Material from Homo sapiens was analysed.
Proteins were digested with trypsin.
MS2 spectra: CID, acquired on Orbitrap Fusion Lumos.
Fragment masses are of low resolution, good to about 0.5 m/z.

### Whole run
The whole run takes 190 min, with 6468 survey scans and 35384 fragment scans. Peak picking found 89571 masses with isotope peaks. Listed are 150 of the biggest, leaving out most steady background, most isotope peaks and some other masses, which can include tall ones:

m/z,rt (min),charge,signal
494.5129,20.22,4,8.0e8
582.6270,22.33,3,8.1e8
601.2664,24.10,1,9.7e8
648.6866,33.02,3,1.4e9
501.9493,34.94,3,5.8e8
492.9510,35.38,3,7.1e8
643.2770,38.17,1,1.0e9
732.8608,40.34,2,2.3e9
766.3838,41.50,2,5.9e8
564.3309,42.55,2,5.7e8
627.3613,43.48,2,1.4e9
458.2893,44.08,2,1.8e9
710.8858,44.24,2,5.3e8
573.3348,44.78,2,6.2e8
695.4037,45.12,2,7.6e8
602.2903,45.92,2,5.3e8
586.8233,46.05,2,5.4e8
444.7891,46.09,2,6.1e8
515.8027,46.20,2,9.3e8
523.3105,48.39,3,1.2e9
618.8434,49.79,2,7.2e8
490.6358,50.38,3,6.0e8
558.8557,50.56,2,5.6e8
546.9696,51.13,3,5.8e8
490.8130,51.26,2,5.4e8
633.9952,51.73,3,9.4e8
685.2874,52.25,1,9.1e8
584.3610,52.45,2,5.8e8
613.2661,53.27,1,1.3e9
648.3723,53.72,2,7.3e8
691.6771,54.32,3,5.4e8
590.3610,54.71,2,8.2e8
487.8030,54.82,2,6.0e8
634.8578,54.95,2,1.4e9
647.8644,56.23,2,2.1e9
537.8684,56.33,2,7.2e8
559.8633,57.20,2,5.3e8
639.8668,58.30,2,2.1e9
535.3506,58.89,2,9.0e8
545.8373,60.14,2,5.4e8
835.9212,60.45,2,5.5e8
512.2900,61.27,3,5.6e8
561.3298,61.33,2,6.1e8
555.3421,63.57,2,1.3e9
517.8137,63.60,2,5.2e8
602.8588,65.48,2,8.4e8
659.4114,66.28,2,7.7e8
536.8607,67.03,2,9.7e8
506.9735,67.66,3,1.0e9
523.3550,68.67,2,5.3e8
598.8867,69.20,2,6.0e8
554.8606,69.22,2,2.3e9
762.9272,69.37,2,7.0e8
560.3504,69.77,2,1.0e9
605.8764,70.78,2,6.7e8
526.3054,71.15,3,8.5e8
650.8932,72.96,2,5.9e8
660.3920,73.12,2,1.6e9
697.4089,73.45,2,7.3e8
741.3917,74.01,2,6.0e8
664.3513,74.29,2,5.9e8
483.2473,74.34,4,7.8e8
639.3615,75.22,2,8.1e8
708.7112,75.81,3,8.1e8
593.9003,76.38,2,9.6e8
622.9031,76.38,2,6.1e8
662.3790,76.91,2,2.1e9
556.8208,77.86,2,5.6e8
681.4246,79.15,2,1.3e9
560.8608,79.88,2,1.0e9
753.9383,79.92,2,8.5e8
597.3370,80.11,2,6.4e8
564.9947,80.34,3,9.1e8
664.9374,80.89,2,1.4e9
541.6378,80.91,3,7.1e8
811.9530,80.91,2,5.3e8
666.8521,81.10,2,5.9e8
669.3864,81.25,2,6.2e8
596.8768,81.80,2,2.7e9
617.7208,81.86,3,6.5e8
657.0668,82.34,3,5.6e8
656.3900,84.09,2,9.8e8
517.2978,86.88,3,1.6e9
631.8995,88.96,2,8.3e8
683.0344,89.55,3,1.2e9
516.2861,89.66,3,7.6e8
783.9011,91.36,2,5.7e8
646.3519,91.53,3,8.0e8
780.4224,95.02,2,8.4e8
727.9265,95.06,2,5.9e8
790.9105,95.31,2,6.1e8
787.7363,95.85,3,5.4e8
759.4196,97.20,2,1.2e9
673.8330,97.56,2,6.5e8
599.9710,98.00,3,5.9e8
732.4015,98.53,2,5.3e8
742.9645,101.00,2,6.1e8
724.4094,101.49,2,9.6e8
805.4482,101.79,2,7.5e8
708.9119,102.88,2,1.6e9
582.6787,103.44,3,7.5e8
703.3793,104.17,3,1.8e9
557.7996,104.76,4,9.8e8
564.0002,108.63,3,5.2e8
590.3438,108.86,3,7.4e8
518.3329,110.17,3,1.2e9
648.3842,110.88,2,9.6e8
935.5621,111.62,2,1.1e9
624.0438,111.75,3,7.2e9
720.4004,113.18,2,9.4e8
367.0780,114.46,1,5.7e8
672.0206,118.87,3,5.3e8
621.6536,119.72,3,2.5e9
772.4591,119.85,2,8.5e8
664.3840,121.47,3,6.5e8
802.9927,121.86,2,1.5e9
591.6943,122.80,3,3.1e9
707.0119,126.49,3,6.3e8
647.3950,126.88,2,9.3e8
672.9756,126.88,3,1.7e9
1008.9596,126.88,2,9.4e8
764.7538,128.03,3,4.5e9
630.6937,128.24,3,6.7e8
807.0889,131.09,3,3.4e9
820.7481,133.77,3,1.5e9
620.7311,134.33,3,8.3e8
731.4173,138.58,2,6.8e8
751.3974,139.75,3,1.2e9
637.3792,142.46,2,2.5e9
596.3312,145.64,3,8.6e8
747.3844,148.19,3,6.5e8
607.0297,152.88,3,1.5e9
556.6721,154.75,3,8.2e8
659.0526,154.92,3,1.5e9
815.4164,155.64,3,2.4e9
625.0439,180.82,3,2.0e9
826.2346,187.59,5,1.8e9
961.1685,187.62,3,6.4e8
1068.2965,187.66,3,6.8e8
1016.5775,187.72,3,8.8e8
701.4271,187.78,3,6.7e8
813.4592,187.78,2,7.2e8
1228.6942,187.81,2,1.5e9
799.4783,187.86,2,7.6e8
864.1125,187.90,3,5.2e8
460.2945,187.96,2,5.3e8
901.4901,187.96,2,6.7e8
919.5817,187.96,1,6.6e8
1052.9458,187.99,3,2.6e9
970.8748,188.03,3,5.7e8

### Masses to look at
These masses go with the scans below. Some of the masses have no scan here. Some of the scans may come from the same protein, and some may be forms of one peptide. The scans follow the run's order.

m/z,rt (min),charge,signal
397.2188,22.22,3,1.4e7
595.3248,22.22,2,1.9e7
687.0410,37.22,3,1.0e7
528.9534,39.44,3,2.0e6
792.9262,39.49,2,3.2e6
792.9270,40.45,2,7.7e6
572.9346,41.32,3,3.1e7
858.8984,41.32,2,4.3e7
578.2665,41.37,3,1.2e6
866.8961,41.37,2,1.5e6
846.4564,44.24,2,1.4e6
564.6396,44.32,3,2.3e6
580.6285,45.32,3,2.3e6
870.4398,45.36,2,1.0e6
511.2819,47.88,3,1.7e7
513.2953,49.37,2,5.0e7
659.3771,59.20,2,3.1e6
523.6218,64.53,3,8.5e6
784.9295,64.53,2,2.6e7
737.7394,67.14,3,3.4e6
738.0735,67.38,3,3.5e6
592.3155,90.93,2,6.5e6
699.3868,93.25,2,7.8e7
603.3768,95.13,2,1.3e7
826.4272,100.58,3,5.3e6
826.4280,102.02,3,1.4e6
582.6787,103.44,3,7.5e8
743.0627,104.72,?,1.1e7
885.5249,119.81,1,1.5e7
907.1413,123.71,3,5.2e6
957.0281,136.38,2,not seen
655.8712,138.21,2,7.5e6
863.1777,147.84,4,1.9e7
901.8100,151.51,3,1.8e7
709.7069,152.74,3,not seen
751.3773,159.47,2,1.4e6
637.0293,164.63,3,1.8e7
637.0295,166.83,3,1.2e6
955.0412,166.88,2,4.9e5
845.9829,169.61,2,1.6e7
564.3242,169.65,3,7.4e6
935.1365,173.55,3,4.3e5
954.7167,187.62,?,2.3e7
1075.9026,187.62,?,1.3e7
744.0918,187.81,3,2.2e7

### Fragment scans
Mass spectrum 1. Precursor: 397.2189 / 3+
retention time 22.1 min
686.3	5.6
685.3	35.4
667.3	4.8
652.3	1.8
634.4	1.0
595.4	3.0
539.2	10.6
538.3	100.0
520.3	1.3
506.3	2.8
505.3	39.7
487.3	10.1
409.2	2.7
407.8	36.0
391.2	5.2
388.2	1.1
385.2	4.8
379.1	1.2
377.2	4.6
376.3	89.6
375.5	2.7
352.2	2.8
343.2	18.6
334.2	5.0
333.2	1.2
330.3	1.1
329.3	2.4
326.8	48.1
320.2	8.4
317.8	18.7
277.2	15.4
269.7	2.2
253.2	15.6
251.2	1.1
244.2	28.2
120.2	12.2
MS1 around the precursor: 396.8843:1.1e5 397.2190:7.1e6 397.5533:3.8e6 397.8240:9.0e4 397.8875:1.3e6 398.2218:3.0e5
Top candidate: HLTGEFEK(+229.16) 0.99
Source protein: GTP-binding nuclear protein Ran (RAN, P62826)
Marked peaks: {"120.2": "immonium F", "251.2": "b2", "253.2": "y2^2+", "269.7": "b5^2+", "326.8": "y3^2+", "343.2": "b6^2+", "352.2": "b3", "376.3": "y1", "377.2": "y1 iso1", "407.8": "b7^2+", "409.2": "b4", "487.3": "y2-H2O", "505.3": "y2", "506.3": "y2 iso1", "538.3": "b5", "539.2": "b5 iso1", "652.3": "y3", "667.3": "b6-H2O", "685.3": "b6", "686.3": "b6 iso1"}

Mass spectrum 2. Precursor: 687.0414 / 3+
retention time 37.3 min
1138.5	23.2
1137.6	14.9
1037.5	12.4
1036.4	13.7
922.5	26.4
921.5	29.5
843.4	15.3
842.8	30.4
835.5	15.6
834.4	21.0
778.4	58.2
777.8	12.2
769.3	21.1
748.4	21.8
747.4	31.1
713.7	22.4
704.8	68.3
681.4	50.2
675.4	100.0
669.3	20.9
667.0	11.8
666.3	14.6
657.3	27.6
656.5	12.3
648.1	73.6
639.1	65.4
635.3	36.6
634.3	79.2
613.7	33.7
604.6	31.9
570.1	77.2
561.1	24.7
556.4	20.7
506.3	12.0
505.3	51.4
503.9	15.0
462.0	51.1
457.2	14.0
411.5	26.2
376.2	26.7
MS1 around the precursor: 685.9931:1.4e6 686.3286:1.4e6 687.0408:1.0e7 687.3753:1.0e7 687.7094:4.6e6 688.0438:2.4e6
Top candidate: (+229.16)-NIVQHTTDSSLEEK(+229.16) 0.99
Source protein: ESF1 homolog (ESF1, Q9H501)
Marked peaks: {"376.2": "y1", "411.5": "b5^2+", "457.2": "b2", "462.0": "b6^2+", "505.3": "y2", "506.3": "y2 iso1", "556.4": "b3", "570.1": "b8^2+", "613.7": "b9^2+", "634.3": "y3", "635.3": "y3 iso1", "657.3": "b10^2+", "666.3": "b4-H2O", "681.4": "parent-H2O^3+", "713.7": "b11^2+", "747.4": "y4", "778.4": "b12^2+", "834.4": "y5", "842.8": "b13^2+", "921.5": "y6", "1036.4": "y7", "1137.6": "y8", "1138.5": "b8"}

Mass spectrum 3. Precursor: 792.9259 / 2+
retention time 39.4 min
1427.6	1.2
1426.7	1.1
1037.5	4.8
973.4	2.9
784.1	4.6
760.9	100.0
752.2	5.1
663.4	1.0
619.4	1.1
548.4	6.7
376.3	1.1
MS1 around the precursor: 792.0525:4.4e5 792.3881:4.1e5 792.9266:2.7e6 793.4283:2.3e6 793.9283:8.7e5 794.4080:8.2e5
Top candidate: (+229.16)-FNQGM(+15.99)VDTAK(+229.16) 0.90
Source protein: Protein disulfide isomerase CRELD2 (CRELD2, Q6UXH1)
Marked peaks: {"376.3": "y1", "548.4": "y3", "619.4": "b3", "663.4": "y4", "784.1": "parent-H2O^2+", "1037.5": "b7"}

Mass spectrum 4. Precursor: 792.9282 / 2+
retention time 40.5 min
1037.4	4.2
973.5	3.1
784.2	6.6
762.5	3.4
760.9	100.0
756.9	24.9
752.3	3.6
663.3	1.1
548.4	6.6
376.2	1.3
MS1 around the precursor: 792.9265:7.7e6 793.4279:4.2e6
The same precursor as scan 3. Shared peaks include that scan's b7, y1, y3 and y4.
Top candidate: (+229.16)-FNQGM(+15.99)VDTAK(+229.16) 0.90
Source protein: Protein disulfide isomerase CRELD2 (CRELD2, Q6UXH1)
Marked peaks: {"376.2": "y1", "548.4": "y3", "663.3": "y4", "762.5": "y5", "1037.4": "b7"}

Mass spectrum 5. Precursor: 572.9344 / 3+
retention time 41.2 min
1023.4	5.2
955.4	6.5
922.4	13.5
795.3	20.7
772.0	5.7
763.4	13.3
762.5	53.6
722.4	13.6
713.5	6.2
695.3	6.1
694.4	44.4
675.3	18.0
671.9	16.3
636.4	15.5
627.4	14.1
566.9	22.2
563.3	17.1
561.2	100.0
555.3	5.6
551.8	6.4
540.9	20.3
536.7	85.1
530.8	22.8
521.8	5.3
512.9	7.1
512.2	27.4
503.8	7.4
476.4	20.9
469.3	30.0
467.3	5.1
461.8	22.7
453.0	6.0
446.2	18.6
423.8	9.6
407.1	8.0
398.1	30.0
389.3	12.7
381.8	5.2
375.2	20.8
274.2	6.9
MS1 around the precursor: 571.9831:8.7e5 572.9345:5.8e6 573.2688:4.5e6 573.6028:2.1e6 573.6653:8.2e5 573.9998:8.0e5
Top candidate: (+229.16)-GEFMTC(+57.02)SNDATVR 0.99
Source protein: WD repeat-containing protein 70 (WDR70, Q9NW82)
Marked peaks: {"274.2": "y2", "375.2": "y3", "381.8": "y7^2+", "446.2": "y4", "461.8": "y8^2+", "469.3": "b6-H2O^2+", "512.2": "y9^2+", "521.8": "b7^2+", "561.2": "y5", "563.3": "b3", "566.9": "parent-H2O^3+", "627.4": "b9-H2O^2+", "636.4": "b9^2+", "671.9": "b10^2+", "675.3": "y6", "694.4": "b4", "695.3": "b4 iso1", "713.5": "b11-H2O^2+", "722.4": "b11^2+", "762.5": "y7", "763.4": "y7 iso1", "772.0": "b12^2+", "795.3": "b5", "922.4": "y8", "955.4": "b6", "1023.4": "y9"}

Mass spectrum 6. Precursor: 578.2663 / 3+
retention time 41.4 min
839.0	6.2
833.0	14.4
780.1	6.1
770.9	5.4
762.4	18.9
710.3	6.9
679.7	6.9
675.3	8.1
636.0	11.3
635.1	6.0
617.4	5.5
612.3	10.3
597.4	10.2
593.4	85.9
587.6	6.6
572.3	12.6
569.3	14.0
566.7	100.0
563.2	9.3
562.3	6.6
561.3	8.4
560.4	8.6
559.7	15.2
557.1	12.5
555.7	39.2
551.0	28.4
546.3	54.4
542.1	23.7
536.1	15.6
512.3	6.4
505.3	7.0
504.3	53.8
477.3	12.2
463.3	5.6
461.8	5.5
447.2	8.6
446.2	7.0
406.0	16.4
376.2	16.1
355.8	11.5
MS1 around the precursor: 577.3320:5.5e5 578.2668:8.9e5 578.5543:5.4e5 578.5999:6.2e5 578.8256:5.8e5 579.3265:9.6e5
Relative to scan 5, the neutral mass is about 16.00 Da heavier. Shared peaks include scan 5's b3, y4, y6, y7, y8^2+ and y9^2+. Shifted by that mass, divided by the ion's charge: scan 5's b4 to 710.3, b10^2+ to 679.7.
Top candidate: (+229.16)-GEFM(+15.99)TC(+57.02)SNDATVR 0.90
Source protein: WD repeat-containing protein 70 (WDR70, Q9NW82)
Marked peaks: {"446.2": "y4", "461.8": "y8^2+", "477.3": "b6-H2O^2+", "512.3": "y9^2+", "563.2": "b3", "572.3": "parent-H2O^3+", "675.3": "y6", "679.7": "b10^2+", "710.3": "b4", "762.4": "y7", "770.9": "b12-H2O^2+"}

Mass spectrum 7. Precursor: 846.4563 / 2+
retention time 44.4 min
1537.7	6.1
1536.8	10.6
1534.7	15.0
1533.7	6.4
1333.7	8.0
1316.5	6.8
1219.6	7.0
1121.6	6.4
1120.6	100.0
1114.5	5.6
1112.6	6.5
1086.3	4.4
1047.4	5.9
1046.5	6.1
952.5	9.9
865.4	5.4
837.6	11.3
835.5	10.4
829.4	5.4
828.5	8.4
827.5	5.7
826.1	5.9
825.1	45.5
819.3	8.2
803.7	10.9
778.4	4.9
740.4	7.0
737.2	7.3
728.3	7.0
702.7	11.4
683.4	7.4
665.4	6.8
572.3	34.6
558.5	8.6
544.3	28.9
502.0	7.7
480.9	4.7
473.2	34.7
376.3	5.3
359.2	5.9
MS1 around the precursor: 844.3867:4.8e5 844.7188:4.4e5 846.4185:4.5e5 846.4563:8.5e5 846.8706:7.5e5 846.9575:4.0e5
Top candidate: (+229.16)-ENVPASSLC(+57.02)EK(+229.16) 0.99
Source protein: DNA polymerase kappa (POLK, Q9UBT6)
Marked peaks: {"376.3": "y1", "473.2": "b2", "544.3": "a3", "572.3": "b3", "665.4": "y3", "740.4": "b5", "778.4": "y4", "827.5": "b6", "837.6": "parent-H2O^2+", "865.4": "y5", "952.5": "y6", "1120.6": "y8", "1121.6": "y8 iso1", "1219.6": "y9", "1316.5": "b10", "1333.7": "y10"}

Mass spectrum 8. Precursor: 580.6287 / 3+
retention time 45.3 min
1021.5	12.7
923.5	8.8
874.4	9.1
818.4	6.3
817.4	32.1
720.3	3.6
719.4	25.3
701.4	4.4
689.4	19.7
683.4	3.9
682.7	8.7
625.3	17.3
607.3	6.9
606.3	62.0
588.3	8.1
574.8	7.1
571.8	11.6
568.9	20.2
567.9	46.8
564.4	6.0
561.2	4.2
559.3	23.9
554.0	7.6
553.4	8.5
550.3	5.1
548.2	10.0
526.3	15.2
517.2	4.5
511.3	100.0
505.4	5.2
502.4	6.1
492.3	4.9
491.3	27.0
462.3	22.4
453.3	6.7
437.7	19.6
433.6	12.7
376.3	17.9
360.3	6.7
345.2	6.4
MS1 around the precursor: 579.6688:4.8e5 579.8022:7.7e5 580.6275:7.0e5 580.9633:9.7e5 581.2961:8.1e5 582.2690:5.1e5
Top candidate: (+229.16)-GC(+57.02)EIQGM(+15.99)LDDK(+229.16) 0.99
Source protein: RNA helicase aquarius (AQR, O60306)
Marked peaks: {"360.3": "y4^2+", "376.3": "y1", "433.6": "y5^2+", "437.7": "b6^2+", "453.3": "y6-H2O^2+", "462.3": "y6^2+", "491.3": "y2", "492.3": "y2 iso1", "502.4": "b7-H2O^2+", "511.3": "b7^2+", "517.2": "y7-H2O^2+", "526.3": "y7^2+", "548.2": "a3", "567.9": "b8^2+", "588.3": "y3-H2O", "606.3": "y3", "607.3": "y3 iso1", "625.3": "b9^2+", "682.7": "b10^2+", "689.4": "b4", "701.4": "y4-H2O", "719.4": "y4", "720.3": "y4 iso1", "817.4": "b5", "818.4": "b5 iso1", "874.4": "b6", "923.5": "y6", "1021.5": "b7"}

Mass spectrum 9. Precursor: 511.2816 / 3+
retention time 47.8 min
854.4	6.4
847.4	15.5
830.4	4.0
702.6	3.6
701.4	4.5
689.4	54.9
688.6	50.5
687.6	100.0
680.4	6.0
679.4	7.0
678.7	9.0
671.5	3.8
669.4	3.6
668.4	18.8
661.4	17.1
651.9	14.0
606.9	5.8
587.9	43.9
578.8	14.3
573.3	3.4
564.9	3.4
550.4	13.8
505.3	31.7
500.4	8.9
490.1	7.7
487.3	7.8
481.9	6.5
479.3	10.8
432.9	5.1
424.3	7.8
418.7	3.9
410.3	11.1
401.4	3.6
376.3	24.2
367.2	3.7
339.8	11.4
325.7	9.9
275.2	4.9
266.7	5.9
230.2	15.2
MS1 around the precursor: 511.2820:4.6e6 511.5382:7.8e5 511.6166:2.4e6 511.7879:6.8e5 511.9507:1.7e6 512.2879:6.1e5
Top candidate: (+229.16)-YREWYEK(+229.16) 0.99
Source protein: E3 ubiquitin-protein ligase RBBP6 (RBBP6, Q7Z6E9)
Marked peaks: {"275.2": "b2^2+", "339.8": "b3^2+", "376.3": "y1", "418.7": "y4-H2O^2+", "432.9": "b4^2+", "487.3": "y2-H2O", "505.3": "y2", "578.8": "b6^2+", "661.4": "b3-NH3", "668.4": "y3", "669.4": "y3 iso1", "847.4": "b4-NH3", "854.4": "y4"}

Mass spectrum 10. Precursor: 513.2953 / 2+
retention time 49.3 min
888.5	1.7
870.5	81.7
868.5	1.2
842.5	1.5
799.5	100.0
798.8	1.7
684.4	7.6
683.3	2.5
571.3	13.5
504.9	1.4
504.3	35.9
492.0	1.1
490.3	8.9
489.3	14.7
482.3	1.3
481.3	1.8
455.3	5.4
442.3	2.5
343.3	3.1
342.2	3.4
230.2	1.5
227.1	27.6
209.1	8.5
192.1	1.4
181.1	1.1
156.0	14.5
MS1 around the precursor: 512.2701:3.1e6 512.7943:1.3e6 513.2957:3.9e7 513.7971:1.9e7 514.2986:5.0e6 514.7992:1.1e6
Top candidate: (+229.16)-IVEIDAH 0.99
Source protein: Proteasome subunit alpha type-5 (PSMA5, P28066)
Marked peaks: {"156.0": "y1", "209.1": "y2-H2O", "227.1": "y2", "343.3": "b1", "442.3": "b2", "455.3": "y4", "504.3": "parent-H2O^2+", "571.3": "b3", "683.3": "y6", "684.4": "b4", "799.5": "b5", "870.5": "b6"}

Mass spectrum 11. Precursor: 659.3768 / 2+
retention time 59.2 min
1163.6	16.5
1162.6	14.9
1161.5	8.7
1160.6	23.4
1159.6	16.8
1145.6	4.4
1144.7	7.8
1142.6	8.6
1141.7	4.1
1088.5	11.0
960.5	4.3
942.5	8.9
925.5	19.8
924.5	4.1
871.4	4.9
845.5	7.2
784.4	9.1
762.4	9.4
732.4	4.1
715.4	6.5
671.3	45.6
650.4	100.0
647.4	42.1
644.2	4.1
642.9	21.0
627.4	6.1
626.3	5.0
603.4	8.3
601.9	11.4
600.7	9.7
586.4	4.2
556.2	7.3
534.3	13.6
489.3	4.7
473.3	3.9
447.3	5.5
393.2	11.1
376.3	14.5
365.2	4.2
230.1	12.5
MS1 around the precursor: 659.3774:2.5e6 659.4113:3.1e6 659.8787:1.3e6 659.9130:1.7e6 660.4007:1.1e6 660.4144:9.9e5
Top candidate: (+229.16)-YYDISAK(+229.16) 0.99
Source protein: GTP-binding nuclear protein Ran (RAN, P62826)
Marked peaks: {"365.2": "a1", "376.3": "y1", "393.2": "b1", "447.3": "y2", "534.3": "y3", "556.2": "b2", "647.4": "y4", "650.4": "parent-H2O^2+", "671.3": "b3", "762.4": "y5", "784.4": "b4", "871.4": "b5", "924.5": "b6-H2O", "925.5": "y6", "942.5": "b6"}

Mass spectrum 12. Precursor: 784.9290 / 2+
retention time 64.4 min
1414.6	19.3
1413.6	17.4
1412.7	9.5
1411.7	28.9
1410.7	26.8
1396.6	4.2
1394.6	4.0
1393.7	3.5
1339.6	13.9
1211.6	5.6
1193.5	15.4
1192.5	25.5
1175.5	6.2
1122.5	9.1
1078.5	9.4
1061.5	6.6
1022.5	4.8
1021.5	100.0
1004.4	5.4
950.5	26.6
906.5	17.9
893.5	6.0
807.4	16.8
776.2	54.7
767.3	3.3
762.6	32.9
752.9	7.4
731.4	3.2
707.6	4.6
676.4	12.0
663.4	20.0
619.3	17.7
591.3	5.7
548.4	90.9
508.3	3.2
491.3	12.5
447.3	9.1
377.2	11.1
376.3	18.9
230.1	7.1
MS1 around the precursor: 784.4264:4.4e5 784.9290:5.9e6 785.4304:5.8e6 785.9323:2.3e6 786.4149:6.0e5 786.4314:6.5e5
Relative to scan 3, the neutral mass is about 15.99 Da lighter. Recurring here: that scan's b3, y1, y3 and y4. Moved by the same mass: scan 3's b7 to 1021.5.
Top candidate: (+229.16)-FNQGMVDTAK(+229.16) 0.99
Source protein: Protein disulfide isomerase CRELD2 (CRELD2, Q6UXH1)
Marked peaks: {"376.3": "y1", "377.2": "b1", "447.3": "y2", "491.3": "b2", "548.4": "y3", "591.3": "a3", "619.3": "b3", "663.4": "y4", "676.4": "b4", "762.6": "y5", "776.2": "parent-H2O^2+", "807.4": "b5", "893.5": "y6", "906.5": "b6", "950.5": "y7", "1004.4": "b7-NH3", "1021.5": "b7", "1022.5": "b7 iso1", "1061.5": "y8-NH3", "1078.5": "y8", "1122.5": "b8", "1192.5": "y9", "1193.5": "y9 iso1"}

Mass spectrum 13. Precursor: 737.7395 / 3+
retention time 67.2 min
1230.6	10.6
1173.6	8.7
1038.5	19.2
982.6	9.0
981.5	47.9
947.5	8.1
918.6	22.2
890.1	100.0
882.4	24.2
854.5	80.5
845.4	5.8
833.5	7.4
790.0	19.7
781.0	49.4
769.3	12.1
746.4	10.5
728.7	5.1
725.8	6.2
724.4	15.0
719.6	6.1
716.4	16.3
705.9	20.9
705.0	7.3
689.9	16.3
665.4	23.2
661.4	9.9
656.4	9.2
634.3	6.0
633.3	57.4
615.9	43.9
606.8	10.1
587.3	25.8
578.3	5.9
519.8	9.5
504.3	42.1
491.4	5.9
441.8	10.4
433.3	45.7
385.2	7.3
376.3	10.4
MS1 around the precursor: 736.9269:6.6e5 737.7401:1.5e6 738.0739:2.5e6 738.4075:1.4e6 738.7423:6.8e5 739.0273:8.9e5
Top candidate: (+229.16)-HSSDIIVGPEGGSLEAGK(+229.16) 0.99
Source protein: Zinc finger protein 407 (ZNF407, Q9C0G0)
Marked peaks: {"376.3": "y1", "385.2": "b5^2+", "433.3": "y2", "441.8": "b6^2+", "491.4": "b7^2+", "504.3": "y3", "519.8": "b8^2+", "578.3": "y10-H2O^2+", "587.3": "y10^2+", "606.8": "y11-H2O^2+", "615.9": "y11^2+", "633.3": "y4", "634.3": "y4 iso1", "656.4": "b4 or y12-H2O^2+", "661.4": "b11^2+", "665.4": "y12^2+", "689.9": "b12^2+", "724.4": "b13-H2O^2+", "746.4": "y5", "769.3": "b5", "781.0": "b14-H2O^2+", "790.0": "b14^2+", "833.5": "y6", "845.4": "b15-H2O^2+", "854.5": "b15^2+", "882.4": "b6", "890.1": "b16^2+", "918.6": "b17^2+", "947.5": "y8", "981.5": "b7", "982.6": "b7 iso1", "1038.5": "b8", "1173.6": "y10", "1230.6": "y11"}

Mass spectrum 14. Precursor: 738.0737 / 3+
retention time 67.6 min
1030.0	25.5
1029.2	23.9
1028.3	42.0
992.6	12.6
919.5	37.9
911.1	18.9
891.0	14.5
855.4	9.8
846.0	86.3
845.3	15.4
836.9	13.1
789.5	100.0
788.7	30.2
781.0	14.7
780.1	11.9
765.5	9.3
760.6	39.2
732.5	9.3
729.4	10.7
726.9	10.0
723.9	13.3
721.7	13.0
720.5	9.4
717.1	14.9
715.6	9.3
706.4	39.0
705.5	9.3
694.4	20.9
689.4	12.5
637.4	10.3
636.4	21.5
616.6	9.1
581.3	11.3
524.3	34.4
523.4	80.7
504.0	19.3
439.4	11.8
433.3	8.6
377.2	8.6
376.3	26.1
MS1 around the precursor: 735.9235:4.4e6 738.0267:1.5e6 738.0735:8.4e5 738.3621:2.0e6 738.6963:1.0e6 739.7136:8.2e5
Top candidate: (+229.16)-HSSDIIVGPEGGSLEAGK(+229.16) with an M+1 precursor 0.35; alternatively (+229.16)-VGEVTYVELLMDAEGK(+229.16) with an M+1 precursor 0.05; alternatively none of these 0.60
More than one peptide fits the precursor and some of the fragments.
Source protein: Zinc finger protein 407 (ZNF407, Q9C0G0), if the peptide is right
Marked peaks (first sequence): {"376.3": "y1", "377.2": "y1 iso1", "433.3": "y2", "523.4": "b3-H2O", "524.3": "b3-H2O iso1", "729.4": "y5-NH3", "781.0": "b14-H2O^2+"}

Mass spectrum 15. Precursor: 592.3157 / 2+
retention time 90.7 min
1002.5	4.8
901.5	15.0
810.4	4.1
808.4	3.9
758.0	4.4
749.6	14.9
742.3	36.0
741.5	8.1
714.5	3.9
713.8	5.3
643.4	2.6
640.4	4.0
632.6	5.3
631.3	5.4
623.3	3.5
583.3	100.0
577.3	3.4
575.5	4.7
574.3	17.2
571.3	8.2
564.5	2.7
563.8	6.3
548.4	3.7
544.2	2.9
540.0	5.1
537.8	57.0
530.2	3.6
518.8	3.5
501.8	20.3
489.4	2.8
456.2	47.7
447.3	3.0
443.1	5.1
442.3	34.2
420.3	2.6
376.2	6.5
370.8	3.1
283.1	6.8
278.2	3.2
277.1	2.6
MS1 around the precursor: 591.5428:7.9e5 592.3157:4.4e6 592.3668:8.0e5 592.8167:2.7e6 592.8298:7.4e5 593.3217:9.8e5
Top candidate: (+229.16)-VIPTTC(+57.02)TY 0.98
Source protein: WD repeat-containing protein 70 (WDR70, Q9NW82)
Marked peaks: {"283.1": "y2", "442.3": "b2", "443.1": "y3", "544.2": "y4", "583.3": "parent-H2O^2+", "640.4": "b4", "741.5": "b5", "742.3": "y6", "901.5": "b6", "1002.5": "b7"}

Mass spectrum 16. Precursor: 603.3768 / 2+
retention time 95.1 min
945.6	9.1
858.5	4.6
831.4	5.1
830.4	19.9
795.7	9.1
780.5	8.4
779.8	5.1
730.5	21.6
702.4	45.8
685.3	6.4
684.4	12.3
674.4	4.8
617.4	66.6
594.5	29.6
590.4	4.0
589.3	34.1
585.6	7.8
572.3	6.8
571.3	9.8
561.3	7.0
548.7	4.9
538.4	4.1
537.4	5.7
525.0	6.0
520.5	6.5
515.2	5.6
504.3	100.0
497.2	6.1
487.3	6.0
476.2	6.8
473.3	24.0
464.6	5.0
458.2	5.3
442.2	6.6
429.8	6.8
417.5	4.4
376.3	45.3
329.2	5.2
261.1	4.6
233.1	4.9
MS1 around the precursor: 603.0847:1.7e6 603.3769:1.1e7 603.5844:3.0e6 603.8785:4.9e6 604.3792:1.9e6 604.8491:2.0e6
Top candidate: FLSQLIQK(+229.16) 0.99
Source protein: RNA helicase aquarius (AQR, O60306)
Marked peaks: {"233.1": "a2", "261.1": "b2", "376.3": "y1", "429.8": "y5^2+", "458.2": "b4-H2O", "473.3": "y6^2+", "476.2": "b4", "487.3": "y2-NH3", "504.3": "y2", "561.3": "a5", "571.3": "b5-H2O", "589.3": "b5", "590.4": "b5 iso1", "594.5": "parent-H2O^2+", "617.4": "y3", "674.4": "a6", "684.4": "b6-H2O", "702.4": "b6", "730.5": "y4", "830.4": "b7", "831.4": "b7 iso1", "858.5": "y5", "945.6": "y6"}

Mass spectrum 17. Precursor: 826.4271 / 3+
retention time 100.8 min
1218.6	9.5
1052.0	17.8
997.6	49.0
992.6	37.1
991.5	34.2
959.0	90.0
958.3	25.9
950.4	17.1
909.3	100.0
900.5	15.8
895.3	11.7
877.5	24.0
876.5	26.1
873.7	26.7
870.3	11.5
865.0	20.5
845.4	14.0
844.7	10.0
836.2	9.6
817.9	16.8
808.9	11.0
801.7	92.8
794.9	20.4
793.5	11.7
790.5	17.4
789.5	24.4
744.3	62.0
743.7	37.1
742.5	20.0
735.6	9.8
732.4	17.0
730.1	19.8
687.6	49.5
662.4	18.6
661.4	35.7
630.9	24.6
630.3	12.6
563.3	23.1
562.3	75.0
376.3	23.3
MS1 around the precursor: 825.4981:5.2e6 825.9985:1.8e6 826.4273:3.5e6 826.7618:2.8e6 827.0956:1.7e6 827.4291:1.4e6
Top candidate: (+229.16)-LVYHQGGC(+57.02)DNIDSGAVWK(+229.16) 0.99
Source protein: AT-rich interactive domain-containing protein 4A (ARID4A, P29374)
Marked peaks: {"376.3": "y1", "562.3": "y2", "563.3": "y2 iso1", "630.3": "b9^2+", "661.4": "y3", "662.4": "y3 iso1", "687.6": "b10^2+", "732.4": "y4", "742.5": "b4", "744.3": "b11^2+", "789.5": "y5", "801.7": "b12^2+", "873.7": "b14^2+", "876.5": "y6", "909.3": "b15^2+", "958.3": "b16^2+", "991.5": "y7", "1052.0": "b17^2+", "1218.6": "y9"}

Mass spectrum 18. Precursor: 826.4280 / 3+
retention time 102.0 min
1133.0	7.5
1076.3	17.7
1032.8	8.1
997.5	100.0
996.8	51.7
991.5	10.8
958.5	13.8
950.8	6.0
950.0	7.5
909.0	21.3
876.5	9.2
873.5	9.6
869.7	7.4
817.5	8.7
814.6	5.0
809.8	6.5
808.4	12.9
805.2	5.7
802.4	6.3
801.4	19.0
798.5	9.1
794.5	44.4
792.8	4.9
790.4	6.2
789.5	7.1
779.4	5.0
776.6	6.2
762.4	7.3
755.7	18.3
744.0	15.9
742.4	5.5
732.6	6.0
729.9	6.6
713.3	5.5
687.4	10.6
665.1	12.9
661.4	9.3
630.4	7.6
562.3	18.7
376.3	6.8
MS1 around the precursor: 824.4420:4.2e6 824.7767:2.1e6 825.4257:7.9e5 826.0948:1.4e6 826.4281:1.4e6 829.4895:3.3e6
Same precursor as scan 17. Recurring here: scan 17's b16^2+, y1, y2, y3, y4, y5, y6 and y7.
Top candidate: (+229.16)-LVYHQGGC(+57.02)DNIDSGAVWK(+229.16) 0.99
Source protein: AT-rich interactive domain-containing protein 4A (ARID4A, P29374)
Marked peaks: {"376.3": "y1", "562.3": "y2", "630.4": "b9^2+", "661.4": "y3", "687.4": "b10^2+", "732.6": "y4", "742.4": "b4", "744.0": "b11^2+", "789.5": "y5", "801.4": "b12^2+", "873.5": "b14^2+", "876.5": "y6", "909.0": "b15^2+", "958.5": "b16^2+", "991.5": "y7"}

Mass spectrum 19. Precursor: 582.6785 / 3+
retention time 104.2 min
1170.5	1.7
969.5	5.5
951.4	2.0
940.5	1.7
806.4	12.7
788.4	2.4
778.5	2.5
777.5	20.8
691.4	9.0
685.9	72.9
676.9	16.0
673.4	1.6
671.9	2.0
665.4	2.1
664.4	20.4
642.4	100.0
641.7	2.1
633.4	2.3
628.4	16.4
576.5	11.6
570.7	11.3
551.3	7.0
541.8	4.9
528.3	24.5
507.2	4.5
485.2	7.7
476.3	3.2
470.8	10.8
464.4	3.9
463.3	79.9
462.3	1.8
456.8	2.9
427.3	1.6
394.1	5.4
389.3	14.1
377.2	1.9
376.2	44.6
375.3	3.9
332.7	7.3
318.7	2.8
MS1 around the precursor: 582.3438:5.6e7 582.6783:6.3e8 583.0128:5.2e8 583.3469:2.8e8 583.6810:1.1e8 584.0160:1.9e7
Top candidate: (+229.16)-HALIIYDDLSK(+229.16) 0.99
Source protein: ATP synthase F(1) complex subunit alpha, mitochondrial (ATP5F1A, P25705)
Marked peaks: {"332.7": "b4^2+", "376.2": "y1", "377.2": "y1 iso1", "389.3": "b5^2+", "463.3": "y2", "464.4": "y2 iso1", "470.8": "b6^2+", "476.3": "y6-H2O^2+", "485.2": "y6^2+", "528.3": "b7^2+", "541.8": "y7^2+", "551.3": "b3", "576.5": "y3", "633.4": "b9-H2O^2+", "642.4": "b9^2+", "664.4": "b4", "665.4": "b4 iso1", "676.9": "b10-H2O^2+", "685.9": "b10^2+", "691.4": "y4", "777.5": "b5", "778.5": "b5 iso1", "788.4": "y5-H2O", "806.4": "y5", "940.5": "b6", "951.4": "y6-H2O", "969.5": "y6", "1170.5": "b8"}

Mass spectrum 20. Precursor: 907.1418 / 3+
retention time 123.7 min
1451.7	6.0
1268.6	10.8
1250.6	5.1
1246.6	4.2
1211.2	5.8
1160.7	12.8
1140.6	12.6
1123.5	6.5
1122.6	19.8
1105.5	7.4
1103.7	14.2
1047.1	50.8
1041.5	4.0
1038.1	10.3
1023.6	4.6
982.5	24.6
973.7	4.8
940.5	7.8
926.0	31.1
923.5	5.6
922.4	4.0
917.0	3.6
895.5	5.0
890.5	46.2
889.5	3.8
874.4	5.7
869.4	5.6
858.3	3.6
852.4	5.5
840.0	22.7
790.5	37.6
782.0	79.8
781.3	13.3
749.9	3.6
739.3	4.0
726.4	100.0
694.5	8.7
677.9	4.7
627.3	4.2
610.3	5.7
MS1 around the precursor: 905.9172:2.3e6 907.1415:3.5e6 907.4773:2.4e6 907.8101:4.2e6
Top candidate: LNATNIELATVQPGQNFHM(+15.99)FTK(+229.16) 0.98
Source protein: Proteasome subunit alpha type-5 (PSMA5, P28066)
Marked peaks: {"610.3": "b6-NH3", "627.3": "b6", "677.9": "y9^2+", "726.4": "y10^2+", "739.3": "b7-NH3", "781.3": "y11-H2O^2+", "790.5": "y11^2+", "840.0": "y12^2+", "852.4": "b8-NH3", "869.4": "b8", "890.5": "y13^2+", "917.0": "y14-H2O^2+", "922.4": "b9-H2O", "923.5": "b9-NH3", "926.0": "y14^2+", "940.5": "b9", "982.5": "y15^2+", "1023.6": "b10-H2O", "1038.1": "y16-H2O^2+", "1041.5": "b10", "1047.1": "y16^2+", "1103.7": "y17^2+", "1140.6": "b11", "1160.7": "y18^2+", "1211.2": "y19^2+", "1246.6": "y20^2+", "1250.6": "b12-H2O", "1268.6": "b12", "1451.7": "y10"}

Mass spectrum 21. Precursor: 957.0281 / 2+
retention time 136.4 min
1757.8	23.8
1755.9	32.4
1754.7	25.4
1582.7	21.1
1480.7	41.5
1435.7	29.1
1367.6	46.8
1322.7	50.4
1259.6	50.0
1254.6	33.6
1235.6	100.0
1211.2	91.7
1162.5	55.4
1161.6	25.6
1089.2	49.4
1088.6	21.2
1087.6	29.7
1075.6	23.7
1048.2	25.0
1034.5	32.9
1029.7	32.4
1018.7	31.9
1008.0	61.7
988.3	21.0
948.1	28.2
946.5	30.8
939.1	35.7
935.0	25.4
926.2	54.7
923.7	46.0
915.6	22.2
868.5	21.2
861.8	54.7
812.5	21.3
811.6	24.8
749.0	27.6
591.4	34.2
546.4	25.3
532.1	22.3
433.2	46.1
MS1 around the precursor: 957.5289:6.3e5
Top candidate: unassigned

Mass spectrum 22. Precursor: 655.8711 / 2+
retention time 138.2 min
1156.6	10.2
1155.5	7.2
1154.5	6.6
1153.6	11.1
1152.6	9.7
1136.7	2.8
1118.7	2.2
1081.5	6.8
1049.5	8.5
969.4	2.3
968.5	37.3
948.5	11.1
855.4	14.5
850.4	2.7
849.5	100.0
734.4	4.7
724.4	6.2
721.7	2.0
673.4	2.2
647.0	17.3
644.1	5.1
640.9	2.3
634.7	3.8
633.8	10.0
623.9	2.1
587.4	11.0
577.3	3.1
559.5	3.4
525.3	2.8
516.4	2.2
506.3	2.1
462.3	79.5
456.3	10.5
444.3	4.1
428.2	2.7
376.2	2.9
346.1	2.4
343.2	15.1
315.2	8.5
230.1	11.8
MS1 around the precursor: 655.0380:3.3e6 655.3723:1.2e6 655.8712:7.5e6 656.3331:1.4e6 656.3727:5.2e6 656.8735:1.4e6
Top candidate: (+229.16)-IIMFDVTSR 0.99
Source protein: GTP-binding nuclear protein Ran (RAN, P62826)
Marked peaks: {"315.2": "a1", "343.2": "b1", "346.1": "y3-NH3", "444.3": "y4-H2O", "456.3": "b2", "462.3": "y4", "577.3": "y5", "587.4": "b3", "647.0": "parent-H2O^2+", "724.4": "y6", "734.4": "b4", "849.5": "b5", "850.4": "b5 iso1", "855.4": "y7", "948.5": "b6", "968.5": "y8", "969.4": "y8 iso1", "1049.5": "b7", "1118.7": "b8-H2O", "1136.7": "b8"}

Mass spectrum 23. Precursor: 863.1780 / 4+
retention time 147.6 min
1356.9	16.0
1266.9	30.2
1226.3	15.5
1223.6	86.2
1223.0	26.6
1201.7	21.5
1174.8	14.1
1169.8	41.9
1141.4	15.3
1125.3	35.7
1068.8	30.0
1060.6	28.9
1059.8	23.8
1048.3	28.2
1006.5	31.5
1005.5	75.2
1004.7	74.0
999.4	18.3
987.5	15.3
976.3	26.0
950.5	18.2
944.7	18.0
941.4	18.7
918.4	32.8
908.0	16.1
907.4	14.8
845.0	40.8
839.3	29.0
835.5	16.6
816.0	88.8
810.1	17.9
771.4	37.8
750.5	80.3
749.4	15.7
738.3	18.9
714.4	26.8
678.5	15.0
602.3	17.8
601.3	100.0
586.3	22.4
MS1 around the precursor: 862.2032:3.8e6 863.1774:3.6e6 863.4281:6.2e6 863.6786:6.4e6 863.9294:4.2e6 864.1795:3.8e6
Top candidate: (+229.16)-GDLAQGFSPVIQGHTDELWGLC(+57.02)THPSQNR 0.99
Source protein: Echinoderm microtubule-associated protein-like 3 (EML3, Q32P44)
Marked peaks: {"586.3": "b4", "601.3": "y5", "602.3": "y5 iso1", "678.5": "y11^2+", "714.4": "b5", "738.3": "y6", "750.5": "y19^3+ or b13^2+", "771.4": "b6", "816.0": "y21^3+", "839.3": "y7", "845.0": "y22^3+", "907.4": "y15^2+", "918.4": "b7", "950.5": "b24^3+", "976.3": "y16^2+", "987.5": "b8-H2O", "999.4": "y8", "1004.7": "y17^2+", "1005.5": "b8", "1006.5": "b8 iso1", "1048.3": "b18^2+", "1068.8": "y18^2+", "1125.3": "y19^2+", "1141.4": "b19^2+", "1169.8": "b20^2+", "1174.8": "y20^2+", "1201.7": "b10", "1223.0": "y21^2+", "1226.3": "b21^2+", "1266.9": "y22^2+", "1356.9": "b23^2+"}

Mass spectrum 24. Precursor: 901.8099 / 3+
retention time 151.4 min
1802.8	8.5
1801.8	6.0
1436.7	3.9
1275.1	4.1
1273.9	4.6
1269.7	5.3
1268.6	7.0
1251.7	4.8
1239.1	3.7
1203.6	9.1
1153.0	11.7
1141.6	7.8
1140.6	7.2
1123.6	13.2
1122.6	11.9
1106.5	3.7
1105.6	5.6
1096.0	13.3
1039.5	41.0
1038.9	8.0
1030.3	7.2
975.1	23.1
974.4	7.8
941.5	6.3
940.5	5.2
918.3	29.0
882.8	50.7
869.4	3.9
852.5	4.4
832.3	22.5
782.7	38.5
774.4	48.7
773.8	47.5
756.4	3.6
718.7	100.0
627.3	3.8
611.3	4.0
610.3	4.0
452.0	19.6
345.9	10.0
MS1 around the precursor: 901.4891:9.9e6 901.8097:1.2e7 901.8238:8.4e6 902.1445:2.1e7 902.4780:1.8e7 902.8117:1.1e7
Compared with scan 20, this peptide measures about 16.00 Da lighter. Recurring here: that scan's b6, b8, b9, b11 and b12. Moved by the same mass, divided by the ion's charge: scan 20's y10^2+ to 718.7, y11^2+ to 782.7, y12^2+ to 832.3, y13^2+ to 882.8, y14^2+ to 918.3.
Top candidate: LNATNIELATVQPGQNFHMFTK(+229.16) 0.99
Source protein: Proteasome subunit alpha type-5 (PSMA5, P28066)
Marked peaks: {"610.3": "b6-NH3", "627.3": "b6", "718.7": "y10^2+", "756.4": "b7", "773.8": "y11-H2O^2+ or y11-NH3^2+", "782.7": "y11^2+", "832.3": "y12^2+", "852.5": "b8-NH3", "869.4": "b8", "882.8": "y13^2+", "918.3": "y14^2+", "940.5": "b9", "974.4": "y15^2+", "1038.9": "y16^2+", "1039.5": "y6", "1096.0": "y17^2+", "1122.6": "b11-H2O", "1123.6": "b11-NH3", "1140.6": "b11", "1153.0": "y18^2+", "1203.6": "y19^2+", "1239.1": "y20^2+", "1251.7": "b12-NH3", "1268.6": "b12", "1269.7": "b12 iso1"}

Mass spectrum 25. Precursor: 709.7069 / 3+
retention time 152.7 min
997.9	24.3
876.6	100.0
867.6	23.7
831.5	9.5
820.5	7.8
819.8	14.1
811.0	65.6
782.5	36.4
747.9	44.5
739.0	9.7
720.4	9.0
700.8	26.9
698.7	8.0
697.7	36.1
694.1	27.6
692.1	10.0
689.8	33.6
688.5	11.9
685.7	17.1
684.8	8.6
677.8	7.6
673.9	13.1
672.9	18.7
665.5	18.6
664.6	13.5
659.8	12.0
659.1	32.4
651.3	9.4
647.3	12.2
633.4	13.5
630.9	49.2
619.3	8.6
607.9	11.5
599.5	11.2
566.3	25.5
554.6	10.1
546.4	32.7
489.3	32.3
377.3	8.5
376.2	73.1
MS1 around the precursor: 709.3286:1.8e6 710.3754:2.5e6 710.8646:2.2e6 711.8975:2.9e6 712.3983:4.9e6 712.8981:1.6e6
Top candidate: (+229.16)-N(+0.98)VQAEEMVEFSSGLK(+229.16) 0.65; alternatively (+229.16)-NVQ(+0.98)AEEMVEFSSGLK(+229.16) 0.15; alternatively none of these 0.20
The site of the modification is ambiguous.
Source protein: ATP synthase F(1) complex subunit alpha, mitochondrial (ATP5F1A, P25705), if the peptide is right
Marked peaks (first sequence): {"376.2": "y1", "377.3": "y1 iso1", "489.3": "y2", "546.4": "y3", "566.3": "b8^2+", "630.9": "b9^2+", "633.4": "y4", "720.4": "y5", "739.0": "b11-H2O^2+", "747.9": "b11^2+", "782.5": "b12-H2O^2+", "811.0": "b13-H2O^2+", "819.8": "b13^2+", "867.6": "y6 or b14-H2O^2+", "876.6": "b14^2+"}

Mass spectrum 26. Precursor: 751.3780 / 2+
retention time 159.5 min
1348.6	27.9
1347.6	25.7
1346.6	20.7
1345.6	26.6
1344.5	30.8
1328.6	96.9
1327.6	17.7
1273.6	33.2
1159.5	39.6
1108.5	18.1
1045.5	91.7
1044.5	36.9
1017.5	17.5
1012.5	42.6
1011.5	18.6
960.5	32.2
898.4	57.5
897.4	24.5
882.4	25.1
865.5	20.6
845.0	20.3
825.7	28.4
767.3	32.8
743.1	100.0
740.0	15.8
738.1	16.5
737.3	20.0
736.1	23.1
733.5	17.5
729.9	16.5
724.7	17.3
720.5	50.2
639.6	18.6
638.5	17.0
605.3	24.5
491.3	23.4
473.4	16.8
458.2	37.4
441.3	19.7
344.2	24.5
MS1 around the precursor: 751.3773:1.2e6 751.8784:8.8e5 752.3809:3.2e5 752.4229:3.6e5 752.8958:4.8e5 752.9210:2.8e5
Top candidate: (+229.16)-NFFQMFPADR 0.99
Source protein: 1-phosphatidylinositol 4,5-bisphosphate phosphodiesterase beta-2 (PLCB2, Q00722)
Marked peaks: {"344.2": "b1", "441.3": "y4-NH3", "458.2": "y4", "473.4": "b2-H2O", "491.3": "b2", "605.3": "y5", "638.5": "b3", "897.4": "b5", "1011.5": "y8", "1044.5": "b6", "1327.6": "b9"}

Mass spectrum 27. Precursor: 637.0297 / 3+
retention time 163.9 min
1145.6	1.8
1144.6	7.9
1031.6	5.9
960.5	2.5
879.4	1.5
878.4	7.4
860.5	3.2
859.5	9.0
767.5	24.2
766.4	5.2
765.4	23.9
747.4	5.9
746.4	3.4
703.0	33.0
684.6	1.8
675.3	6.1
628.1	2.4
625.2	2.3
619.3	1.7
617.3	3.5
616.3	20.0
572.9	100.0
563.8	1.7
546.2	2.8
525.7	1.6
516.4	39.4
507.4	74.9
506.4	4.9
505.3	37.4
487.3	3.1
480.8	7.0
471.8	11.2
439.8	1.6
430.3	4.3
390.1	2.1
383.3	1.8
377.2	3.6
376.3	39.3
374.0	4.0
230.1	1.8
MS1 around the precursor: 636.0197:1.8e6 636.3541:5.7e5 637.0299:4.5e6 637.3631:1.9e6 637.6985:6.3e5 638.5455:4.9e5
Top candidate: (+229.16)-GTSSIAITALMEEK(+229.16) 0.99
Source protein: E3 ubiquitin-protein ligase RBBP6 (RBBP6, Q7Z6E9)
Marked peaks: {"376.3": "y1", "377.2": "y1 iso1", "430.3": "b7^2+", "471.8": "b8-H2O^2+", "480.8": "b8^2+", "487.3": "y2-H2O", "505.3": "y2", "506.4": "y2 iso1", "507.4": "b9-H2O^2+", "516.4": "b9^2+", "572.9": "b10^2+", "616.3": "y3-H2O", "675.3": "b5", "703.0": "b12^2+", "746.4": "b6", "747.4": "y4-H2O", "765.4": "y4", "766.4": "y4 iso1", "767.5": "b13^2+", "859.5": "b7", "878.4": "y5", "879.4": "y5 iso1", "960.5": "b8", "1031.6": "b9", "1144.6": "b10"}

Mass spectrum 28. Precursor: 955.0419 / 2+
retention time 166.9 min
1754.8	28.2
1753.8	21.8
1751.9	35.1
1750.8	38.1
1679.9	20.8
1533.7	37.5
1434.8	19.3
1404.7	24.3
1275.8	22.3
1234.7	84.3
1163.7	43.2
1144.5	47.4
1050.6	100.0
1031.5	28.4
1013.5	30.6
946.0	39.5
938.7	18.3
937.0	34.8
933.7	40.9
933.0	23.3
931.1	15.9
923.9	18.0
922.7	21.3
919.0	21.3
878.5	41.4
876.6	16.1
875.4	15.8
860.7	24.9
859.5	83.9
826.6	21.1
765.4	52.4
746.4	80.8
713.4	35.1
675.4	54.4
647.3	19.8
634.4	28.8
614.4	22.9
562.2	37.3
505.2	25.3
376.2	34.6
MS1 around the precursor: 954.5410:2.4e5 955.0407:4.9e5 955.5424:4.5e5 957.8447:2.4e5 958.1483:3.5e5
Same neutral mass as scan 27, at another charge, but 3 min later. The peaks in common include that scan's b6, b7, b9, b10, y1, y2, y4 and y5.
Top candidate: (+229.16)-GTSSIAITALMEEK(+229.16) 0.99
Source protein: E3 ubiquitin-protein ligase RBBP6 (RBBP6, Q7Z6E9)
Marked peaks: {"376.2": "y1", "505.2": "y2", "562.2": "b4", "634.4": "y3", "647.3": "a5", "675.4": "b5", "746.4": "b6", "765.4": "y4", "859.5": "b7", "860.7": "b7 iso1", "878.5": "y5", "946.0": "parent-H2O^2+", "1013.5": "b9-H2O", "1031.5": "b9", "1050.6": "y7", "1144.5": "b10", "1163.7": "y8", "1234.7": "y9", "1275.8": "b11", "1404.7": "b12", "1434.8": "y11", "1533.7": "b13"}

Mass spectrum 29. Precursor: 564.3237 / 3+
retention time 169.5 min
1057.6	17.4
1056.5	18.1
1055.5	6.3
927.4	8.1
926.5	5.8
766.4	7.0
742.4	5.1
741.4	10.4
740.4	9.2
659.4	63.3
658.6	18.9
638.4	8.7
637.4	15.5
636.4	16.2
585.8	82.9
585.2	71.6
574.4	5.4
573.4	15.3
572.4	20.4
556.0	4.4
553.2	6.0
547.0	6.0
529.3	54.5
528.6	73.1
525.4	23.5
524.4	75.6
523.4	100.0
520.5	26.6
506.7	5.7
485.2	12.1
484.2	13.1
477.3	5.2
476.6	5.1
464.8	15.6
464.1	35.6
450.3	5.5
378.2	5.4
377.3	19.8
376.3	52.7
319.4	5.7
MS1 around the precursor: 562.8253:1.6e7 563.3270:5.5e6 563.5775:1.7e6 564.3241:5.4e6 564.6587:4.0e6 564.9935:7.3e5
Top candidate: (+229.16)-ENVPAWEIFK(+229.16) 0.99
Source protein: RNA helicase aquarius (AQR, O60306)
Marked peaks: {"376.3": "y1", "464.1": "b6^2+", "476.6": "y5^2+", "523.4": "y2", "528.6": "b7^2+", "572.4": "b3", "585.2": "b8^2+", "636.4": "y3", "658.6": "b9^2+ or y9-NH3^2+", "740.4": "b5", "926.5": "b6", "1055.5": "b7"}

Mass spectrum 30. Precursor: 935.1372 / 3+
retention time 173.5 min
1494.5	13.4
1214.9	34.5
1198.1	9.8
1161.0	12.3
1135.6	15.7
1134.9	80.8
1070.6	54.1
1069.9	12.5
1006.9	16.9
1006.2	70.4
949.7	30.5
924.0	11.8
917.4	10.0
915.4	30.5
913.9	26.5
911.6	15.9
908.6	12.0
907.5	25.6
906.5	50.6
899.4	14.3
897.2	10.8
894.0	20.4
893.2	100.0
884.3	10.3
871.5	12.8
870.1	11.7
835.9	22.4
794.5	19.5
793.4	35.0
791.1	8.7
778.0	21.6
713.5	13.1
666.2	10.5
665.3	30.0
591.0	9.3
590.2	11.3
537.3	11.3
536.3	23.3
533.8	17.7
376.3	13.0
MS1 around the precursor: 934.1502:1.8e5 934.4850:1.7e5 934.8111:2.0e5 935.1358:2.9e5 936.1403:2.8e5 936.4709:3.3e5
Top candidate: (+229.16)-EHVTLQELMDEDDILQEC(+57.02)K(+229.16) 0.99
Source protein: Serine/threonine-protein phosphatase 6 regulatory subunit 2 (PPP6R2, O75170)
Marked peaks: {"376.3": "y1", "533.8": "b7^2+", "536.3": "y2", "665.3": "y3", "666.2": "y3 iso1", "713.5": "b10^2+", "778.0": "b11^2+", "793.4": "y4", "794.5": "y4 iso1", "835.9": "b12^2+", "893.2": "b13^2+", "906.5": "y5", "907.5": "y5 iso1", "949.7": "b14^2+", "1006.2": "b15^2+", "1069.9": "b16^2+", "1134.9": "b17^2+", "1214.9": "b18^2+"}

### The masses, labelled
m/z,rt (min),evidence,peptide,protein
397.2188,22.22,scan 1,HLTGEFEK(+229.16),RAN
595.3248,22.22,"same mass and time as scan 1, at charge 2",HLTGEFEK(+229.16),RAN
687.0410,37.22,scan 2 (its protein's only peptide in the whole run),(+229.16)-NIVQHTTDSSLEEK(+229.16),ESF1 (rests on one peptide)
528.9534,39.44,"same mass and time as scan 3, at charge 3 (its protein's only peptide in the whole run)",(+229.16)-FNQGM(+15.99)VDTAK(+229.16),CRELD2 (rests on one peptide)
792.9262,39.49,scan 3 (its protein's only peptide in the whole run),(+229.16)-FNQGM(+15.99)VDTAK(+229.16),CRELD2 (rests on one peptide)
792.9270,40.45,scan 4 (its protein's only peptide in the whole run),(+229.16)-FNQGM(+15.99)VDTAK(+229.16),CRELD2 (rests on one peptide)
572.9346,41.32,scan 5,(+229.16)-GEFMTC(+57.02)SNDATVR,WDR70
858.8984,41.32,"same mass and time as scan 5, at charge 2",(+229.16)-GEFMTC(+57.02)SNDATVR,WDR70
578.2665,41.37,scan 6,(+229.16)-GEFM(+15.99)TC(+57.02)SNDATVR,WDR70
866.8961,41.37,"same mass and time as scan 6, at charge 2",(+229.16)-GEFM(+15.99)TC(+57.02)SNDATVR,WDR70
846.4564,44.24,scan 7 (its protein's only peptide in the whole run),(+229.16)-ENVPASSLC(+57.02)EK(+229.16),POLK (rests on one peptide)
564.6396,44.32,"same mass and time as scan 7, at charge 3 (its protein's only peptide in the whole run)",(+229.16)-ENVPASSLC(+57.02)EK(+229.16),POLK (rests on one peptide)
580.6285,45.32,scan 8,(+229.16)-GC(+57.02)EIQGM(+15.99)LDDK(+229.16),AQR
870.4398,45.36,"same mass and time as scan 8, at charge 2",(+229.16)-GC(+57.02)EIQGM(+15.99)LDDK(+229.16),AQR
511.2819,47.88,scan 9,(+229.16)-YREWYEK(+229.16),RBBP6
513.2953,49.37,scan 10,(+229.16)-IVEIDAH,PSMA5
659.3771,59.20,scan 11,(+229.16)-YYDISAK(+229.16),RAN
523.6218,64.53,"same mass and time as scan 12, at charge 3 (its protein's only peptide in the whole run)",(+229.16)-FNQGMVDTAK(+229.16),CRELD2 (rests on one peptide)
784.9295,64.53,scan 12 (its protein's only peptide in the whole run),(+229.16)-FNQGMVDTAK(+229.16),CRELD2 (rests on one peptide)
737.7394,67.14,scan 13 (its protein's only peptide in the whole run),(+229.16)-HSSDIIVGPEGGSLEAGK(+229.16),ZNF407 (rests on one peptide)
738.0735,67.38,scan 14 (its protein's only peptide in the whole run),(+229.16)-HSSDIIVGPEGGSLEAGK(+229.16) with an M+1 precursor (only a guess),"ZNF407, if the peptide is right (rests on one peptide)"
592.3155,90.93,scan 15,(+229.16)-VIPTTC(+57.02)TY,WDR70
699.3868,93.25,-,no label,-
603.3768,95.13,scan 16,FLSQLIQK(+229.16),AQR
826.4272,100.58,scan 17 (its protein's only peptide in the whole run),(+229.16)-LVYHQGGC(+57.02)DNIDSGAVWK(+229.16),ARID4A (rests on one peptide)
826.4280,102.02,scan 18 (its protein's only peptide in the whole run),(+229.16)-LVYHQGGC(+57.02)DNIDSGAVWK(+229.16),ARID4A (rests on one peptide)
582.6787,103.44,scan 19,(+229.16)-HALIIYDDLSK(+229.16),ATP5F1A
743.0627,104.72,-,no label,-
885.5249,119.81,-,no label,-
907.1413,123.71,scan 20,LNATNIELATVQPGQNFHM(+15.99)FTK(+229.16),PSMA5
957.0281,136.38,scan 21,no label,-
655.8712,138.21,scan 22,(+229.16)-IIMFDVTSR,RAN
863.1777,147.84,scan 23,(+229.16)-GDLAQGFSPVIQGHTDELWGLC(+57.02)THPSQNR,EML3
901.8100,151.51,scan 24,LNATNIELATVQPGQNFHMFTK(+229.16),PSMA5
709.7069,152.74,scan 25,(+229.16)-N(+0.98)VQAEEMVEFSSGLK(+229.16) (uncertain),"ATP5F1A, if the peptide is right"
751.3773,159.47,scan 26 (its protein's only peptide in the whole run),(+229.16)-NFFQMFPADR,PLCB2 (rests on one peptide)
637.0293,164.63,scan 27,(+229.16)-GTSSIAITALMEEK(+229.16),RBBP6
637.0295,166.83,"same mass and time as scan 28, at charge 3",(+229.16)-GTSSIAITALMEEK(+229.16),RBBP6
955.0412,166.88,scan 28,(+229.16)-GTSSIAITALMEEK(+229.16),RBBP6
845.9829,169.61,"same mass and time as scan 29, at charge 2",(+229.16)-ENVPAWEIFK(+229.16),AQR
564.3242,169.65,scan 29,(+229.16)-ENVPAWEIFK(+229.16),AQR
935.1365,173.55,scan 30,(+229.16)-EHVTLQELMDEDDILQEC(+57.02)K(+229.16),PPP6R2
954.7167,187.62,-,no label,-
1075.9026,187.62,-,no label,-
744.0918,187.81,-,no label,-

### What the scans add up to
- Scans 1, 11 and 22: 3 peptides of GTP-binding nuclear protein Ran (RAN, P62826). These scans cover residues 30-37, 87-95 and 146-152 of its 216 residues.
- Scans 5, 6 and 15: 2 peptides of WD repeat-containing protein 70 (WDR70, Q9NW82). These scans cover residues 297-309 and 333-340 of its 654 residues.
- Scans 8, 16 and 29: 3 peptides of RNA helicase aquarius (AQR, O60306). These scans cover residues 104-113, 221-228 and 594-604 of its 1485 residues.
- Scans 9, 27 and 28: 2 peptides of E3 ubiquitin-protein ligase RBBP6 (RBBP6, Q7Z6E9). These scans cover residues 449-462 and 834-840 of its 1792 residues.
- Scans 10, 20 and 24: 2 peptides of Proteasome subunit alpha type-5 (PSMA5, P28066). These scans cover residues 67-73 and 210-231 of its 241 residues.